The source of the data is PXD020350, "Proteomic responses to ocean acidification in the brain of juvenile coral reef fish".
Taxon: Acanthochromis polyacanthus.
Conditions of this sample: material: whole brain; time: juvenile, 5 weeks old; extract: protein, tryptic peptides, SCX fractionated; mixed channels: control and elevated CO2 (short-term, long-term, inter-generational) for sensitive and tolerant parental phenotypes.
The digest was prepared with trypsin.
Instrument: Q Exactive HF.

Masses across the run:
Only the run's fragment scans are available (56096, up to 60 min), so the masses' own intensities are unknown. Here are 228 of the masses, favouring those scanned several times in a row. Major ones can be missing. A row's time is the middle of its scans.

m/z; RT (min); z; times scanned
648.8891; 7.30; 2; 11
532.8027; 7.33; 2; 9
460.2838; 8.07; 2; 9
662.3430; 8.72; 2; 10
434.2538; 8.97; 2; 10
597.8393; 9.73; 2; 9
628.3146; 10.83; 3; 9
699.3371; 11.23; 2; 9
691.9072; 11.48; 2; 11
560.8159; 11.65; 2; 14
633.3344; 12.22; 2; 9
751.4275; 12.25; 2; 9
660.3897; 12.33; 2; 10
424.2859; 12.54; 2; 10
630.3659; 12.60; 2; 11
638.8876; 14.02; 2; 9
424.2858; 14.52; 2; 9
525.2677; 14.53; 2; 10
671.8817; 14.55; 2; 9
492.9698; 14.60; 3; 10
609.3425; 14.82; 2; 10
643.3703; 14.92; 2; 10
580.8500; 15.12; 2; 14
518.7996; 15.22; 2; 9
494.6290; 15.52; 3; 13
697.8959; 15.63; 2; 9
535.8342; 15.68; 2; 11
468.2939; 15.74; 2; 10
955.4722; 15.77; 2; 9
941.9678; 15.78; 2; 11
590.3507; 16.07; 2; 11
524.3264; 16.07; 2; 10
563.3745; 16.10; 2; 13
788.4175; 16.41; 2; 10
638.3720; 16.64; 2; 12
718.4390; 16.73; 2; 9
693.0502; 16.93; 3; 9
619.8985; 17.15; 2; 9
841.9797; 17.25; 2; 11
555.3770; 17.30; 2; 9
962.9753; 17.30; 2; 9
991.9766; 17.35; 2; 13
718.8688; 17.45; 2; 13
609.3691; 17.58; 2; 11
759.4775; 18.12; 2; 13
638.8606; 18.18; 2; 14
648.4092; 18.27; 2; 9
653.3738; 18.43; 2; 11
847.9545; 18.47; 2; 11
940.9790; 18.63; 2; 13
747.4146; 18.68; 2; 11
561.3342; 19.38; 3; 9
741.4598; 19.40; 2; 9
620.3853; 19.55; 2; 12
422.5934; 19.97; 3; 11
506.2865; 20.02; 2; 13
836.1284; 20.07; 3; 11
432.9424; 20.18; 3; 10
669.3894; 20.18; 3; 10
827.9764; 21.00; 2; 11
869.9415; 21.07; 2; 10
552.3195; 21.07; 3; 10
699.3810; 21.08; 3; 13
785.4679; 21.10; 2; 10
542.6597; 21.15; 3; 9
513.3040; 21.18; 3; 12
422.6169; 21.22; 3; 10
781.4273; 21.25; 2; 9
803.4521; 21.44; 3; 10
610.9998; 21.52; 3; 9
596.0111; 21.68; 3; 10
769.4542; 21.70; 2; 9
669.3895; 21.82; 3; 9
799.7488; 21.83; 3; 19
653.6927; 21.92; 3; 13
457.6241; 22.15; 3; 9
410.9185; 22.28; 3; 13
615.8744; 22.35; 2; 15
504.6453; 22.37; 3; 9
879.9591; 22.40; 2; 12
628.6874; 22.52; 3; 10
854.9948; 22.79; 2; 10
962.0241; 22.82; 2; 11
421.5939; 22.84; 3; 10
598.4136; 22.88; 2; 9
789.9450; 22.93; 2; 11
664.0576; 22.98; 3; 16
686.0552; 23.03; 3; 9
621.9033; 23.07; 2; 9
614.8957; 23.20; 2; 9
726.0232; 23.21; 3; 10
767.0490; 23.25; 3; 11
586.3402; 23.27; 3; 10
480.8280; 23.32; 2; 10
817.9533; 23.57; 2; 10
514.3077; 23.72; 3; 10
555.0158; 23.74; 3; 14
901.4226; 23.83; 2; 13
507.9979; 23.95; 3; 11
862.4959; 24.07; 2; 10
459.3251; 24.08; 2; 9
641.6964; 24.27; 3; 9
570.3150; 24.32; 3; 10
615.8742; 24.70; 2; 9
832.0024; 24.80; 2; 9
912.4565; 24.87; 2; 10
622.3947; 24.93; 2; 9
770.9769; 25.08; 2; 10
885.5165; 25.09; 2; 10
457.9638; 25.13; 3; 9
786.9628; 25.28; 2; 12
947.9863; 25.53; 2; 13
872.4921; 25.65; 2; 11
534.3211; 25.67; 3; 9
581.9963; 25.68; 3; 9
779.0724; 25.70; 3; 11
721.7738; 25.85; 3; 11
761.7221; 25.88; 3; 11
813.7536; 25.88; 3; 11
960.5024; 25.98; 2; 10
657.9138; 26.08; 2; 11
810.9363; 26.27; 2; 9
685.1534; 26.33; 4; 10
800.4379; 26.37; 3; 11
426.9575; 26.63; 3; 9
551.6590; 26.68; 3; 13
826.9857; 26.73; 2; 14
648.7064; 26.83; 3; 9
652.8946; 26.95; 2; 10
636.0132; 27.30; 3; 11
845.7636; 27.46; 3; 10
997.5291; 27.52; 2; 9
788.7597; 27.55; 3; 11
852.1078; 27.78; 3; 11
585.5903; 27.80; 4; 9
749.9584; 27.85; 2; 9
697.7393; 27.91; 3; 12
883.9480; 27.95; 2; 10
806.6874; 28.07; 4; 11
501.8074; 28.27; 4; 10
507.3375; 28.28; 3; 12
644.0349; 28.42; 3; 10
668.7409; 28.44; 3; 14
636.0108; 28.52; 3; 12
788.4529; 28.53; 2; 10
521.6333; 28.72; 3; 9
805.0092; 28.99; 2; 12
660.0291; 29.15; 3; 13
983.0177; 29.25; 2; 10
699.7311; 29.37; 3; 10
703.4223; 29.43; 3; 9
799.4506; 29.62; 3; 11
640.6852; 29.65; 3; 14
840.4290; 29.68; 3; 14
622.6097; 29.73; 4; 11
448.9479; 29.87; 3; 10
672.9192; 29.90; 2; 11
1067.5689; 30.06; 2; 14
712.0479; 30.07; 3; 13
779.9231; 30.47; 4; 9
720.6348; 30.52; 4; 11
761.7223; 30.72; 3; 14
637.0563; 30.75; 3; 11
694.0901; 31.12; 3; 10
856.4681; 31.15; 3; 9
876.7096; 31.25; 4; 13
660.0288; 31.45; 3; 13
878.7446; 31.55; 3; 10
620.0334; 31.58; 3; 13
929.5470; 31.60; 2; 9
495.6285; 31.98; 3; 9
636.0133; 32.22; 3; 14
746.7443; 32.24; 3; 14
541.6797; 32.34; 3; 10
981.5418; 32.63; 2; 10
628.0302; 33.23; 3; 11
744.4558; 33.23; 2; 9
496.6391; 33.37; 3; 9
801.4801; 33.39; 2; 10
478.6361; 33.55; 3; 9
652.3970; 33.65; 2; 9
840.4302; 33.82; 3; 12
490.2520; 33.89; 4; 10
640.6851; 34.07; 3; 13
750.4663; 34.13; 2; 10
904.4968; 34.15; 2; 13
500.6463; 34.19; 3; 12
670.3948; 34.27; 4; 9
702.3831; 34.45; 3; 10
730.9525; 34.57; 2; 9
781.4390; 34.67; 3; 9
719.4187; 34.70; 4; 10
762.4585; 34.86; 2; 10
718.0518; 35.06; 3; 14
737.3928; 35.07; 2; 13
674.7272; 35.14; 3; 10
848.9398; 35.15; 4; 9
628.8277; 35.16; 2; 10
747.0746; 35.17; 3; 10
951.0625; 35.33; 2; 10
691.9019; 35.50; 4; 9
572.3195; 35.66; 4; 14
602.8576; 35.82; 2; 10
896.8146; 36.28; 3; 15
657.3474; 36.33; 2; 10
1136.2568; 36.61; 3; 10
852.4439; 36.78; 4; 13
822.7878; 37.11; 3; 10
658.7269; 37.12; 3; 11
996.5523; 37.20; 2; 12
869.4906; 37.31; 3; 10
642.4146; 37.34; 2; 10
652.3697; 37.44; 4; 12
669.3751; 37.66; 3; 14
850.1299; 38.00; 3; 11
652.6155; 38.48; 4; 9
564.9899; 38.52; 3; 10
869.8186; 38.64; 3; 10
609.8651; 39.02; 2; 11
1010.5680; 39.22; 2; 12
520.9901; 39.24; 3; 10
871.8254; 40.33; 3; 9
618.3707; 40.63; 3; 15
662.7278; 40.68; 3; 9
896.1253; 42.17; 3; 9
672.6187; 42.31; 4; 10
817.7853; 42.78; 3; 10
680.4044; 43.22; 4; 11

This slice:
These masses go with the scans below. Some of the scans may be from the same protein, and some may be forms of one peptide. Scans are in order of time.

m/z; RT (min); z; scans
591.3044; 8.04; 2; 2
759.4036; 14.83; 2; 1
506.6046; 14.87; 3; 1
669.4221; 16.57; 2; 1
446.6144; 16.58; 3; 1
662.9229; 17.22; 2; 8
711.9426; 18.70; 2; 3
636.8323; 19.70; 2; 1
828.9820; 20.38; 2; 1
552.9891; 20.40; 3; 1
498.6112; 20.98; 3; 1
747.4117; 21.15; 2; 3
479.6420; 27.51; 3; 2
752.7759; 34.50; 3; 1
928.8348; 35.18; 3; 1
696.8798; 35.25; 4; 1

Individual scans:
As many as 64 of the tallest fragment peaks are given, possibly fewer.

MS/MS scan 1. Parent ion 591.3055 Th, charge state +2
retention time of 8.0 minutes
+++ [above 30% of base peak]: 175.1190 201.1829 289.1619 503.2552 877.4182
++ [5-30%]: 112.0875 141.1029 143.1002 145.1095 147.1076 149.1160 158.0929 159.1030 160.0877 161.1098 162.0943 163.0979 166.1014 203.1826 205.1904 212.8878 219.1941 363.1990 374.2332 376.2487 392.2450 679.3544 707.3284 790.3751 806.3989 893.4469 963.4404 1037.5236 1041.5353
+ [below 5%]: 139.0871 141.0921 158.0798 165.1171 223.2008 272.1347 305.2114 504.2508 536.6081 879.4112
Candidate sequences:
#1 (itraq8)-STADVDGGR: probable, 90%
Protein: Dipeptidyl peptidase 3 (A0A3Q1GZF7)
Peak assignments: {"y1": 175.1190, "y3": 289.1619, "y5": 503.2552, "y8": 790.3751, "b1": 392.2450, "b4": 679.3544, "b6": 893.4469, "y1-NH3": 158.0929, "y3-NH3": 272.1347, "immonium R-NH3": 112.0875, "tag ion": 305.2114}

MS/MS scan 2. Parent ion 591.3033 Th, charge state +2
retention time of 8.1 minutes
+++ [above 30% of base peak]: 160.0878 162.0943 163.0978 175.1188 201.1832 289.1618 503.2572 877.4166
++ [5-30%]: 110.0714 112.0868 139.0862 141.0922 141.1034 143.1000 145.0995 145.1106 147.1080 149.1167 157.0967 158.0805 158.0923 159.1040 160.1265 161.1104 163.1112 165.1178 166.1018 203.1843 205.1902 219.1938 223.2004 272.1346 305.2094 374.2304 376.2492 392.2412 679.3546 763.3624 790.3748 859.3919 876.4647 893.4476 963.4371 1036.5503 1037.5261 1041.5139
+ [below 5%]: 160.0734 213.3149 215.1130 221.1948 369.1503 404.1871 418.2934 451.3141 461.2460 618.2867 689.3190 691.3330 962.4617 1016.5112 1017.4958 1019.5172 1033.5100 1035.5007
Same precursor as scan 1 and at about the same time. Shared peaks include scan 1's b1, b4, b6, y1, y3, y5 and y8.
Candidate sequences:
#1 (itraq8)-STADVDGGR: confident, 99%
Protein: Dipeptidyl peptidase 3 (A0A3Q1GZF7)
Peak assignments: {"y1": 175.1188, "y3": 289.1618, "y4": 404.1871, "y5": 503.2572, "y6": 618.2867, "y7": 689.3190, "y8": 790.3748, "b1": 392.2412, "b4": 679.3546, "b6": 893.4476, "y1-NH3": 158.0923, "y2-NH3": 215.1130, "y3-NH3": 272.1346, "immonium R-NH3": 112.0868, "tag ion": 305.2094}

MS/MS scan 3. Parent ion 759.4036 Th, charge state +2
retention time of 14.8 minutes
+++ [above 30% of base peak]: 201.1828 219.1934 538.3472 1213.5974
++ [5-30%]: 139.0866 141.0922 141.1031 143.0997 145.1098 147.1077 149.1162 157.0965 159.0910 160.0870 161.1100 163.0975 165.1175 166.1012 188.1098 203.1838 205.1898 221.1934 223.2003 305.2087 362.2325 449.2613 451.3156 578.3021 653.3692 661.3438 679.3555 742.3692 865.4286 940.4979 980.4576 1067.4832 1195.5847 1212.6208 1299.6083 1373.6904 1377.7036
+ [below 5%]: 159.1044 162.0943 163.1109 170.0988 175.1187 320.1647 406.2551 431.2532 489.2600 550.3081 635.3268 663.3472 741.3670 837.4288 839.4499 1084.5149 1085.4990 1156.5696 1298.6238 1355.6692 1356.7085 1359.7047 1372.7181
Candidate sequences:
#1 (itraq8)-GSETWDSK(itraq8): confident, 99%
Protein: Dipeptidyl peptidase 3 (A0A3Q1GZF7)
Peak assignments: {"y1": 451.3156, "y2": 538.3472, "y3": 653.3692, "y4": 839.4499, "y5": 940.4979, "y7": 1156.5696, "b1": 362.2325, "b2": 449.2613, "b3": 578.3021, "b4": 679.3555, "b5": 865.4286, "b6": 980.4576, "b7": 1067.4832, "b2-H2O": 431.2532, "b4-H2O": 661.3438, "a3": 550.3081, "a5": 837.4288, "immonium W": 159.0910, "tag ion": 305.2087}

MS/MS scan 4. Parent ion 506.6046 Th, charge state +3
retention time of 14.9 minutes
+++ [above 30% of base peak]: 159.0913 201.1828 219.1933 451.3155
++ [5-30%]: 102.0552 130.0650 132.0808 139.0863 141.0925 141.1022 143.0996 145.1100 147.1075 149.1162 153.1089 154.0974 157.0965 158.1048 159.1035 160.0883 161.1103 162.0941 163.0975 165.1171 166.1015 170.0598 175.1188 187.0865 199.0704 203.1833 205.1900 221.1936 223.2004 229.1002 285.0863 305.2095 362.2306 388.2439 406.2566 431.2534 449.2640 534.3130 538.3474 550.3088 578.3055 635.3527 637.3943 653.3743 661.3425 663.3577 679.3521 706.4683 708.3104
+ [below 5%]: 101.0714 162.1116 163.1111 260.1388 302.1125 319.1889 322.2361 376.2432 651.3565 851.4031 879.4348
The same neutral mass as scan 3, in a different charge state and at about the same time. Shared peaks include that scan's b1, b2, b3, b4, y1, y2 and y3.
Candidate sequences:
#1 (itraq8)-GSETWDSK(itraq8): confident, 99%
Protein: Dipeptidyl peptidase 3 (A0A3Q1GZF7)
Peak assignments: {"y1": 451.3155, "y2": 538.3474, "y3": 653.3743, "b1": 362.2306, "b2": 449.2640, "b3": 578.3055, "b4": 679.3521, "b2-H2O": 431.2534, "b4-H2O": 661.3425, "a3": 550.3088, "a4": 651.3565, "immonium E": 102.0552, "immonium W": 159.0913, "tag ion": 305.2095}

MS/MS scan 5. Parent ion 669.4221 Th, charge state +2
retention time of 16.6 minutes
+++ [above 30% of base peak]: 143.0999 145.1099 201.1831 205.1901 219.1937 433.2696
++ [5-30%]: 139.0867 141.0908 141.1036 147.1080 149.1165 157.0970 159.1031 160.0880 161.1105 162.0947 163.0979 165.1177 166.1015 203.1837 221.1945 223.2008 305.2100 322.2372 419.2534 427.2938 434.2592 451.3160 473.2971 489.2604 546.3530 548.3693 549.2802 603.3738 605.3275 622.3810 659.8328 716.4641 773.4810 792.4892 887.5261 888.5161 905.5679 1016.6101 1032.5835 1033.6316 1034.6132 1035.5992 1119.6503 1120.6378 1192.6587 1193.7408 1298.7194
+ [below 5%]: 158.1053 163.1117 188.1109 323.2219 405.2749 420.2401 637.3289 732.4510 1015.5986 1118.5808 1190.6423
Candidate sequences:
#1 (itraq8)-QLGLGNK(itraq8): confident, 99%
Protein: Dipeptidyl peptidase 3 (A0A3Q1GZF7)
Peak assignments: {"y1": 451.3160, "y3": 622.3810, "y5": 792.4892, "y6": 905.5679, "b1": 433.2696, "b2": 546.3530, "b3": 603.3738, "b4": 716.4641, "b5": 773.4810, "b6": 887.5261, "a1": 405.2749, "tag ion": 305.2100}

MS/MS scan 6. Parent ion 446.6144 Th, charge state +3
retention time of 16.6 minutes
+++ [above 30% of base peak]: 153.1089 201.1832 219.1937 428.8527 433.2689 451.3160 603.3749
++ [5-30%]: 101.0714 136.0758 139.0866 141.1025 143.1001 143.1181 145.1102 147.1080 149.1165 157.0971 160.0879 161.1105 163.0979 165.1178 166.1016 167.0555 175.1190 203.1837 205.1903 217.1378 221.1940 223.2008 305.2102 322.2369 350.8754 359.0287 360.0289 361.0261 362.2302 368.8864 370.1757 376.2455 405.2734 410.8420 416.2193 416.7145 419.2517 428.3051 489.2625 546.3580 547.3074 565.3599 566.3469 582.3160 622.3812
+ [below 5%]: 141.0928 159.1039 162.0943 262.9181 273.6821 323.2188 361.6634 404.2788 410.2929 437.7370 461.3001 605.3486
The same neutral mass as scan 5, at another charge and at about the same time. Recurring here: that scan's b1, b2, b3, y1 and y3.
Candidate sequences:
#1 (itraq8)-QLGLGNK(itraq8): confident, 99%
Protein: Dipeptidyl peptidase 3 (A0A3Q1GZF7)
Peak assignments: {"y1": 451.3160, "y2": 565.3599, "y3": 622.3812, "b1": 433.2689, "b2": 546.3580, "b3": 603.3749, "y3-NH3": 605.3486, "a1": 405.2734, "immonium Q": 101.0714, "tag ion": 305.2102}

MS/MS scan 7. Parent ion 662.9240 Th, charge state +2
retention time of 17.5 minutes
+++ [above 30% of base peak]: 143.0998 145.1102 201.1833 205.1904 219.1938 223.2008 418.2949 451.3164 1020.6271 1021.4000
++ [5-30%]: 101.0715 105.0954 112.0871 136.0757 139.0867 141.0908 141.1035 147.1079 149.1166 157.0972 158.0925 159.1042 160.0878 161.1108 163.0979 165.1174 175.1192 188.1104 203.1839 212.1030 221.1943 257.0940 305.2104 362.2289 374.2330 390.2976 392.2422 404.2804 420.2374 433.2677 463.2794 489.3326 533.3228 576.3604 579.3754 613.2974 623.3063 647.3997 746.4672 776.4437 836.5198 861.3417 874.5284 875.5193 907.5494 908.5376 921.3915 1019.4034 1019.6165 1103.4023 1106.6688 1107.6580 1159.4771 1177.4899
Candidate sequences:
#1 (itraq8)-LASAVQK(itraq8): probable, 90%
Protein: Dipeptidyl peptidase 3 (A0A3Q1GZF7)
Peak assignments: {"y1": 451.3164, "y2": 579.3754, "y6": 907.5494, "b1": 418.2949, "b2": 489.3326, "b3": 576.3604, "b4": 647.3997, "b5": 746.4672, "b6": 874.5284, "a1": 390.2976, "immonium Q": 101.0715, "tag ion": 305.2104}

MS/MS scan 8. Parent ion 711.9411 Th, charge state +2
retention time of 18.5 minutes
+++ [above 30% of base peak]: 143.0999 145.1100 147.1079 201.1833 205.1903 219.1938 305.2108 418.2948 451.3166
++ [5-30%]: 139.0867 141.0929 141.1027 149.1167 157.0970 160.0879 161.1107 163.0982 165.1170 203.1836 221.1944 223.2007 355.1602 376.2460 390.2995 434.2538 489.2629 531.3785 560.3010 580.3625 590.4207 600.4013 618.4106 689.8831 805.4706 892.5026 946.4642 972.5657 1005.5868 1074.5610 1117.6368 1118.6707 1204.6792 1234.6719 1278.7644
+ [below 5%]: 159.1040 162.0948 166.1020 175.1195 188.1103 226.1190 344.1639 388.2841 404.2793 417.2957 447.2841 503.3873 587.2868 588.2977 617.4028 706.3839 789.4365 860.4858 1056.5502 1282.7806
Candidate sequences:
#1 (itraq8)-LLSPQEK(itraq8): confident, 98%
Protein: Dipeptidyl peptidase 3 (A0A3Q1GZF7)
Peak assignments: {"y1": 451.3166, "y2": 580.3625, "y4": 805.4706, "y5": 892.5026, "y6": 1005.5868, "b1": 418.2948, "b2": 531.3785, "b3": 618.4106, "b6": 972.5657, "b3-H2O": 600.4013, "a1": 390.2995, "a2": 503.3873, "a3": 590.4207, "PQE internal": 355.1602, "tag ion": 305.2108}

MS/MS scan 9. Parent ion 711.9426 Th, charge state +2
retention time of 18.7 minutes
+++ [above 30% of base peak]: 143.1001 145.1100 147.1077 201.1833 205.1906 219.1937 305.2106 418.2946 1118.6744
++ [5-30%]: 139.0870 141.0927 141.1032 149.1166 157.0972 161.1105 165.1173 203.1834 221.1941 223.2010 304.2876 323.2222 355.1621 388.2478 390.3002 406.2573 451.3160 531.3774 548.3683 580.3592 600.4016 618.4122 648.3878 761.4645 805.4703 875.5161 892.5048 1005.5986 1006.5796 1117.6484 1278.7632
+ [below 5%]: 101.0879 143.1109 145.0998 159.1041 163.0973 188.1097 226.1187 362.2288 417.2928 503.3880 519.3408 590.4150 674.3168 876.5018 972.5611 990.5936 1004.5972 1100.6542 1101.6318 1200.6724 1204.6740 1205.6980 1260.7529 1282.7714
Same precursor as scan 8 and at about the same time. The peaks in common include scan 8's b2, b3, b6, y1, y2, y4, y5 and y6.
Candidate sequences:
#1 (itraq8)-LLSPQEK(itraq8): probable, 90%
Protein: Dipeptidyl peptidase 3 (A0A3Q1GZF7)
Peak assignments: {"y1": 451.3160, "y2": 580.3592, "y4": 805.4703, "y5": 892.5048, "y6": 1005.5986, "b1": 418.2946, "b2": 531.3774, "b3": 618.4122, "b6": 972.5611, "b3-H2O": 600.4016, "a1": 390.3002, "a2": 503.3880, "a3": 590.4150, "PQE internal": 355.1621, "tag ion": 305.2106}

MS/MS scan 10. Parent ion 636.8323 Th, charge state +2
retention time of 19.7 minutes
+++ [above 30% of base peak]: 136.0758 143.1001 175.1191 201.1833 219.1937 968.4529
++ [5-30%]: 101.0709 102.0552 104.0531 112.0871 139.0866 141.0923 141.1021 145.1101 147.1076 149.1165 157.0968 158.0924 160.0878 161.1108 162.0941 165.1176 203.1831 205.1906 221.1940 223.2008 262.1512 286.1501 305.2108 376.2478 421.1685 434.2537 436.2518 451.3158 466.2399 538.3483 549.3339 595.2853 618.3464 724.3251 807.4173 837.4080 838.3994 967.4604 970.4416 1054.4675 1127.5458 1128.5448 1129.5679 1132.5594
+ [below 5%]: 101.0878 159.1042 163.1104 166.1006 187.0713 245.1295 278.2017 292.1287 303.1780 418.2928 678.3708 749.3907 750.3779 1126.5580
Candidate sequences:
#1 (itraq8)-MLEEYQR: probable, 90%
Protein: Dipeptidyl peptidase 3 (A0A3Q1GZF7)
Peak assignments: {"y1": 175.1191, "y2": 303.1780, "y3": 466.2399, "y4": 595.2853, "y5": 724.3251, "y6": 837.4080, "b1": 436.2518, "b2": 549.3339, "b3": 678.3708, "b4": 807.4173, "y1-NH3": 158.0924, "y2-NH3": 286.1501, "EYQ internal": 421.1685, "immonium Q": 101.0709, "immonium E": 102.0552, "immonium M": 104.0531, "immonium R-NH3": 112.0871, "immonium Y": 136.0758, "tag ion": 305.2108}

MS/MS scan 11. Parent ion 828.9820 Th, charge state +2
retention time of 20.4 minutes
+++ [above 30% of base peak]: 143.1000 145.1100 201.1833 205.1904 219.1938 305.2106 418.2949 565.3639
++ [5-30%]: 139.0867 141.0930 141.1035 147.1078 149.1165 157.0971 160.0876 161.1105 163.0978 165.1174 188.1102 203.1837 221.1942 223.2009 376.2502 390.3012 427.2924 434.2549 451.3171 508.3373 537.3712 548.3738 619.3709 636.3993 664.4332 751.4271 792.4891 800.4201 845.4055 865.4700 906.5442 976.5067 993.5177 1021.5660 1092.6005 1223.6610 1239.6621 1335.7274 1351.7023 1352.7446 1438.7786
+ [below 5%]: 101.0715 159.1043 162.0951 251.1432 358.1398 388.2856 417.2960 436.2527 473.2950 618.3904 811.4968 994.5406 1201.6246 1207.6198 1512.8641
Candidate sequences:
#1 (itraq8)-LFVQNDQGK(itraq8): confident, 99%
Protein: Dipeptidyl peptidase 3 (A0A3Q1GZF7)
Peak assignments: {"y1": 451.3171, "y2": 508.3373, "y3": 636.3993, "y4": 751.4271, "y5": 865.4700, "y6": 993.5177, "y7": 1092.6005, "y8": 1239.6621, "b1": 418.2949, "b2": 565.3639, "b3": 664.4332, "b4": 792.4891, "b5": 906.5442, "b6": 1021.5660, "y3-H2O": 618.3904, "y3-NH3": 619.3709, "y6-NH3": 976.5067, "a1": 390.3012, "a2": 537.3712, "immonium Q": 101.0715, "tag ion": 305.2106}

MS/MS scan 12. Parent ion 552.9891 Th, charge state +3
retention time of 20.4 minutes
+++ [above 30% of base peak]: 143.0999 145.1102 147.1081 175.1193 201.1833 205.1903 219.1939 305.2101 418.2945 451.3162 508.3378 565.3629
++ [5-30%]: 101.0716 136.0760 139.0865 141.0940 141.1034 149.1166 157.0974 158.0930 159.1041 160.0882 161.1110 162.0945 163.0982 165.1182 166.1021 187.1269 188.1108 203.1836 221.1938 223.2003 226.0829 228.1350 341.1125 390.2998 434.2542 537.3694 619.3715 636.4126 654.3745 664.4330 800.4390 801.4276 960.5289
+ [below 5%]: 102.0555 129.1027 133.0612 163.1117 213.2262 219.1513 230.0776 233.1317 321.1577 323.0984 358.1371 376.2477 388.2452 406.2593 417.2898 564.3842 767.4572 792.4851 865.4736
Same neutral mass as scan 11, in a different charge state and at about the same time. Recurring here: that scan's b1, b2, b3, b4, y1 and y2.
Candidate sequences:
#1 (itraq8)-LFVQNDQGK(itraq8): confident, 99%
Protein: Dipeptidyl peptidase 3 (A0A3Q1GZF7)
Peak assignments: {"y1": 451.3162, "y2": 508.3378, "b1": 418.2945, "b2": 565.3629, "b3": 664.4330, "b4": 792.4851, "y3-NH3": 619.3715, "a1": 390.2998, "a2": 537.3694, "QND internal": 358.1371, "immonium Q": 101.0716, "tag ion": 305.2101}

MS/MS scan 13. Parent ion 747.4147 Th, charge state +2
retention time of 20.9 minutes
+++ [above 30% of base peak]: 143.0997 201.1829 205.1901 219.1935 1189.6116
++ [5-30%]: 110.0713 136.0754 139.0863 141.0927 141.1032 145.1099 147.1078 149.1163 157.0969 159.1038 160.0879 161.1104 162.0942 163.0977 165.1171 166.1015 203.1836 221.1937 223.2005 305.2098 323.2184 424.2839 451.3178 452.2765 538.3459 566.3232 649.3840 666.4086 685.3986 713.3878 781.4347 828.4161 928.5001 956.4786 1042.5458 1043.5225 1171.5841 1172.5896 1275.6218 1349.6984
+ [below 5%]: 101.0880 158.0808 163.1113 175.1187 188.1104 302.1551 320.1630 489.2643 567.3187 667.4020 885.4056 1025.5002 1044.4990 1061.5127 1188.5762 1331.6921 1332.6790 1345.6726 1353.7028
Candidate sequences:
#1 (itraq8)-FNFDQSK(itraq8): confident, 99%
Protein: Dipeptidyl peptidase 3 (A0A3Q1GZF7)
Peak assignments: {"y1": 451.3178, "y2": 538.3459, "y3": 666.4086, "y4": 781.4347, "y5": 928.5001, "y6": 1042.5458, "b1": 452.2765, "b2": 566.3232, "b3": 713.3878, "b4": 828.4161, "b5": 956.4786, "b6": 1043.5225, "y3-NH3": 649.3840, "b6-H2O": 1025.5002, "a1": 424.2839, "a3": 685.3986, "tag ion": 305.2098}

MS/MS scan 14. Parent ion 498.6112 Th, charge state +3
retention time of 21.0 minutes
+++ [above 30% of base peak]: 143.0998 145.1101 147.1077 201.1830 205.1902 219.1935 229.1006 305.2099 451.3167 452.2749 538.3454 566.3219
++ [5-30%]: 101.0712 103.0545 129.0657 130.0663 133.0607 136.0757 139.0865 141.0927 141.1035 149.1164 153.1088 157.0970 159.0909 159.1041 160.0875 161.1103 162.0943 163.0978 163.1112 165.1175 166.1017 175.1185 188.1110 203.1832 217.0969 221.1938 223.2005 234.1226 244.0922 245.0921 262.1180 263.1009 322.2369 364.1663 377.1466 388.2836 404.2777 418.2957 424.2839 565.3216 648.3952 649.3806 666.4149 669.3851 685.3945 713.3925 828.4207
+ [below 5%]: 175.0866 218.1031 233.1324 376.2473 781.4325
The same neutral mass as scan 13, in a different charge state and at about the same time. Shared peaks include scan 13's b1, b2, b3, b4, y1, y2, y3 and y4.
Candidate sequences:
#1 (itraq8)-FNFDQSK(itraq8): confident, 99%
Protein: Dipeptidyl peptidase 3 (A0A3Q1GZF7)
Peak assignments: {"y1": 451.3167, "y2": 538.3454, "y3": 666.4149, "y4": 781.4325, "b1": 452.2749, "b2": 566.3219, "b3": 713.3925, "b4": 828.4207, "y3-H2O": 648.3952, "y3-NH3": 649.3806, "a1": 424.2839, "a3": 685.3945, "NFD internal": 377.1466, "immonium Q": 101.0712, "tag ion": 305.2099}

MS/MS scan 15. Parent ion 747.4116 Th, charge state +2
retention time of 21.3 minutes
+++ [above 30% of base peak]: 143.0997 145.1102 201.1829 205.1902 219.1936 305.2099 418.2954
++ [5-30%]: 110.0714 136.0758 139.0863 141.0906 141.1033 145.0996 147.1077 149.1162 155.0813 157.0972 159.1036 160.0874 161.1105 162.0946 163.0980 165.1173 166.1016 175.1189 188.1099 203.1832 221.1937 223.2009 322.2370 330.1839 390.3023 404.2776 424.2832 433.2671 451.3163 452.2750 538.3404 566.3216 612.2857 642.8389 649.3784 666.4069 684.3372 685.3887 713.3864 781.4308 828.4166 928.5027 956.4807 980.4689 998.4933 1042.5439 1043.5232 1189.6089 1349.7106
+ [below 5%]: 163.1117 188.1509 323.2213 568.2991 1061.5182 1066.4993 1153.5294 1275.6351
The same neutral mass as scan 14, at another charge and at about the same time. Recurring here: that scan's b1, b2, b3, b4, y1, y2, y3 and y4.
Candidate sequences:
#1 (itraq8)-FNFDQSK(itraq8): confident, 99%
Protein: Dipeptidyl peptidase 3 (A0A3Q1GZF7)
Peak assignments: {"y1": 451.3163, "y2": 538.3404, "y3": 666.4069, "y4": 781.4308, "y5": 928.5027, "y6": 1042.5439, "b1": 452.2750, "b2": 566.3216, "b3": 713.3864, "b4": 828.4166, "b5": 956.4807, "y3-NH3": 649.3784, "a1": 424.2832, "a3": 685.3887, "tag ion": 305.2099}

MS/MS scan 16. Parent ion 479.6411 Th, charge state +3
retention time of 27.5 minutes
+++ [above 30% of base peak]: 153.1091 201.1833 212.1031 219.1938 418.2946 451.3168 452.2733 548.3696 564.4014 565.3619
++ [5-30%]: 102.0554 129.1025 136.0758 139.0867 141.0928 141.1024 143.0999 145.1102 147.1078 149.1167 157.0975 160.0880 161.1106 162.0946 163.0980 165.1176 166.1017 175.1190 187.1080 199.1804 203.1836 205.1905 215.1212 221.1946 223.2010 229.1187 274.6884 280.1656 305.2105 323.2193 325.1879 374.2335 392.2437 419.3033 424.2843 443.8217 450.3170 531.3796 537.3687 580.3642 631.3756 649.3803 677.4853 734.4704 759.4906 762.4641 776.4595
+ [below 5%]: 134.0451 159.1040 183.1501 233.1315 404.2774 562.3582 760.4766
Candidate sequences:
#1 (itraq8)-FIPNLPK(itraq8): likely, 80%
Protein: Dipeptidyl peptidase 3 (A0A3Q1GZF7), if the peptide is right
Peak assignments: {"y1": 451.3168, "y2": 548.3696, "y2^2": 274.6884, "b2": 565.3619, "b4": 776.4595, "a1": 424.2843, "a2": 537.3687, "IPN internal": 325.1879, "tag ion": 305.2105}

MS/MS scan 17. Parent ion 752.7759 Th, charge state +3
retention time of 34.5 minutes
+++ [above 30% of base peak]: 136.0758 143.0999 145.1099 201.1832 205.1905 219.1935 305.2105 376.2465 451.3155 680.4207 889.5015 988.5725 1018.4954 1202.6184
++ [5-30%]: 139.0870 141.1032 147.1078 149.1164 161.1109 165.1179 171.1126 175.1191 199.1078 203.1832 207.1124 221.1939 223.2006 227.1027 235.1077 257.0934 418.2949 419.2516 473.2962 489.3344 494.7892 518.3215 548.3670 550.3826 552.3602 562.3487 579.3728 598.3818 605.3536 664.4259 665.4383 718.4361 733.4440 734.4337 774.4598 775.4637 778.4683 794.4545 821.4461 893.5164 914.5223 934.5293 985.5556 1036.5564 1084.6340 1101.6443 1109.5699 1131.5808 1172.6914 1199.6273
Candidate sequences:
#1 (itraq8)-NVSLGNVLAVAYATQK(itraq8): confident, 99%
Protein: Dipeptidyl peptidase 3 (A0A3Q1GZF7)
Peak assignments: {"y1": 451.3155, "y2": 579.3728, "y3": 680.4207, "y5": 914.5223, "y6": 985.5556, "y7": 1084.6340, "b1": 419.2516, "b2": 518.3215, "b3": 605.3536, "b4": 718.4361, "b5": 775.4637, "b6": 889.5015, "b7": 988.5725, "b8": 1101.6443, "b9": 1172.6914, "y2-NH3": 562.3487, "y4-H2O": 733.4440, "y4-NH3": 734.4337, "immonium Y": 136.0758, "tag ion": 305.2105}

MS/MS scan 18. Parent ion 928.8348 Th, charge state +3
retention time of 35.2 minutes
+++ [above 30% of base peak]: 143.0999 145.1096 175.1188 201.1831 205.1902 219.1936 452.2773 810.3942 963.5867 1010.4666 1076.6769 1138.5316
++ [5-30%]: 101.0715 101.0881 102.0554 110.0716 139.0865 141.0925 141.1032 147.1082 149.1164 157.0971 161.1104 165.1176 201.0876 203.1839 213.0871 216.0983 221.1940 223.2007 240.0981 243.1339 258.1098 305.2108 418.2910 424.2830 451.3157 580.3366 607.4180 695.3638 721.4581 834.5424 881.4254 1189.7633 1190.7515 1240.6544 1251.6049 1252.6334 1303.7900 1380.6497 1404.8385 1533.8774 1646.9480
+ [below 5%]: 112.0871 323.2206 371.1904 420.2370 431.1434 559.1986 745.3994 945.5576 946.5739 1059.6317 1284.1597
Candidate sequences:
#1 (itraq8)-FQDDAEQLETNLLELNK(itraq8)R: confident, 99%
Protein: Dipeptidyl peptidase 3 (A0A3Q1GZF7)
Peak assignments: {"y1": 175.1188, "y2": 607.4180, "y3": 721.4581, "y4": 834.5424, "y5": 963.5867, "y6": 1076.6769, "y7": 1189.7633, "y8": 1303.7900, "y9": 1404.8385, "y10": 1533.8774, "y11": 1646.9480, "b1": 452.2773, "b2": 580.3366, "b3": 695.3638, "b4": 810.3942, "b5": 881.4254, "b6": 1010.4666, "b7": 1138.5316, "b8": 1251.6049, "b9": 1380.6497, "y5-H2O": 945.5576, "y5-NH3": 946.5739, "y6-NH3": 1059.6317, "a1": 424.2830, "AE internal": 201.0876, "TN internal": 216.0983, "LE internal": 243.1339, "EQL internal": 371.1904, "immonium Q": 101.0715, "immonium E": 102.0554, "immonium R-NH3": 112.0871, "tag ion": 305.2108}

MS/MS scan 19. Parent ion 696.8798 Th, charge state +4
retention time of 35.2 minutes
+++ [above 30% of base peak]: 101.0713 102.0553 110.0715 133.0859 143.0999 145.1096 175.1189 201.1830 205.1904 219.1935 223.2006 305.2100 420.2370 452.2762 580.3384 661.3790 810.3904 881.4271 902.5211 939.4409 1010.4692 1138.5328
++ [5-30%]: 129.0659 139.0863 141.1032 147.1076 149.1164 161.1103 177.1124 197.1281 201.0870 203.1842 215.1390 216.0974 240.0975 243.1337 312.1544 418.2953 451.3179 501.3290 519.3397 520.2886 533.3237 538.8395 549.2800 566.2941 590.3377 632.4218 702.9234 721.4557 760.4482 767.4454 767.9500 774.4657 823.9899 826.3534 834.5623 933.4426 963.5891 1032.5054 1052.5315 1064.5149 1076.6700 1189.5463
The same neutral mass as scan 18, in a different charge state and at about the same time. Shared peaks include scan 18's b4, b5, b6, b7, y1, y3, y5 and y6.
Candidate sequences:
#1 (itraq8)-FQDDAEQLETNLLELNK(itraq8)R: confident, 99%
Protein: Dipeptidyl peptidase 3 (A0A3Q1GZF7)
Peak assignments: {"y1": 175.1189, "y3": 721.4557, "y5": 963.5891, "y6": 1076.6700, "y6^2": 538.8395, "y9^2": 702.9234, "y10^2": 767.4454, "y11^2": 823.9899, "b1": 452.2762, "b2": 580.3384, "b4": 810.3904, "b5": 881.4271, "b6": 1010.4692, "b7": 1138.5328, "immonium Q": 101.0713, "immonium E": 102.0553, "tag ion": 305.2100, "y10^2+i": 767.9500}

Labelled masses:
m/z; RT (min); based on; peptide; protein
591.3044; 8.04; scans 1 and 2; (itraq8)-STADVDGGR; Dipeptidyl peptidase 3 (A0A3Q1GZF7)
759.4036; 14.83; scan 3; (itraq8)-GSETWDSK(itraq8); Dipeptidyl peptidase 3 (A0A3Q1GZF7)
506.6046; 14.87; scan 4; (itraq8)-GSETWDSK(itraq8); Dipeptidyl peptidase 3 (A0A3Q1GZF7)
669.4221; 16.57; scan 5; (itraq8)-QLGLGNK(itraq8); Dipeptidyl peptidase 3 (A0A3Q1GZF7)
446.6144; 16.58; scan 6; (itraq8)-QLGLGNK(itraq8); Dipeptidyl peptidase 3 (A0A3Q1GZF7)
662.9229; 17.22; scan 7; (itraq8)-LASAVQK(itraq8); Dipeptidyl peptidase 3 (A0A3Q1GZF7)
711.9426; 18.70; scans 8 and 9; (itraq8)-LLSPQEK(itraq8); Dipeptidyl peptidase 3 (A0A3Q1GZF7)
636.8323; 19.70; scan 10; (itraq8)-MLEEYQR; Dipeptidyl peptidase 3 (A0A3Q1GZF7)
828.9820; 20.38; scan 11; (itraq8)-LFVQNDQGK(itraq8); Dipeptidyl peptidase 3 (A0A3Q1GZF7)
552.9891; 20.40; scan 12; (itraq8)-LFVQNDQGK(itraq8); Dipeptidyl peptidase 3 (A0A3Q1GZF7)
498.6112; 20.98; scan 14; (itraq8)-FNFDQSK(itraq8); Dipeptidyl peptidase 3 (A0A3Q1GZF7)
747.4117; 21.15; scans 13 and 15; (itraq8)-FNFDQSK(itraq8); Dipeptidyl peptidase 3 (A0A3Q1GZF7)
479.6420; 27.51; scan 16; (itraq8)-FIPNLPK(itraq8) (uncertain); Dipeptidyl peptidase 3 (A0A3Q1GZF7), if the peptide is right
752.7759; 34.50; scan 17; (itraq8)-NVSLGNVLAVAYATQK(itraq8); Dipeptidyl peptidase 3 (A0A3Q1GZF7)
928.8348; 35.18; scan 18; (itraq8)-FQDDAEQLETNLLELNK(itraq8)R; Dipeptidyl peptidase 3 (A0A3Q1GZF7)
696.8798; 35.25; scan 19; (itraq8)-FQDDAEQLETNLLELNK(itraq8)R; Dipeptidyl peptidase 3 (A0A3Q1GZF7)

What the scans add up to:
- Scans 1, 2, 3, 4, 5, 6, 7, 8, 9, 10, 11, 12, 13, 14, 15, 17, 18 and 19: 10 peptides of Dipeptidyl peptidase 3 (A0A3Q1GZF7). These scans cover residues 90-96, 225-231, 280-286, 341-347, 470-485, 524-539, 555-562, 694-702 and 768-785 of its 791 residues. Scan 16 may belong here too.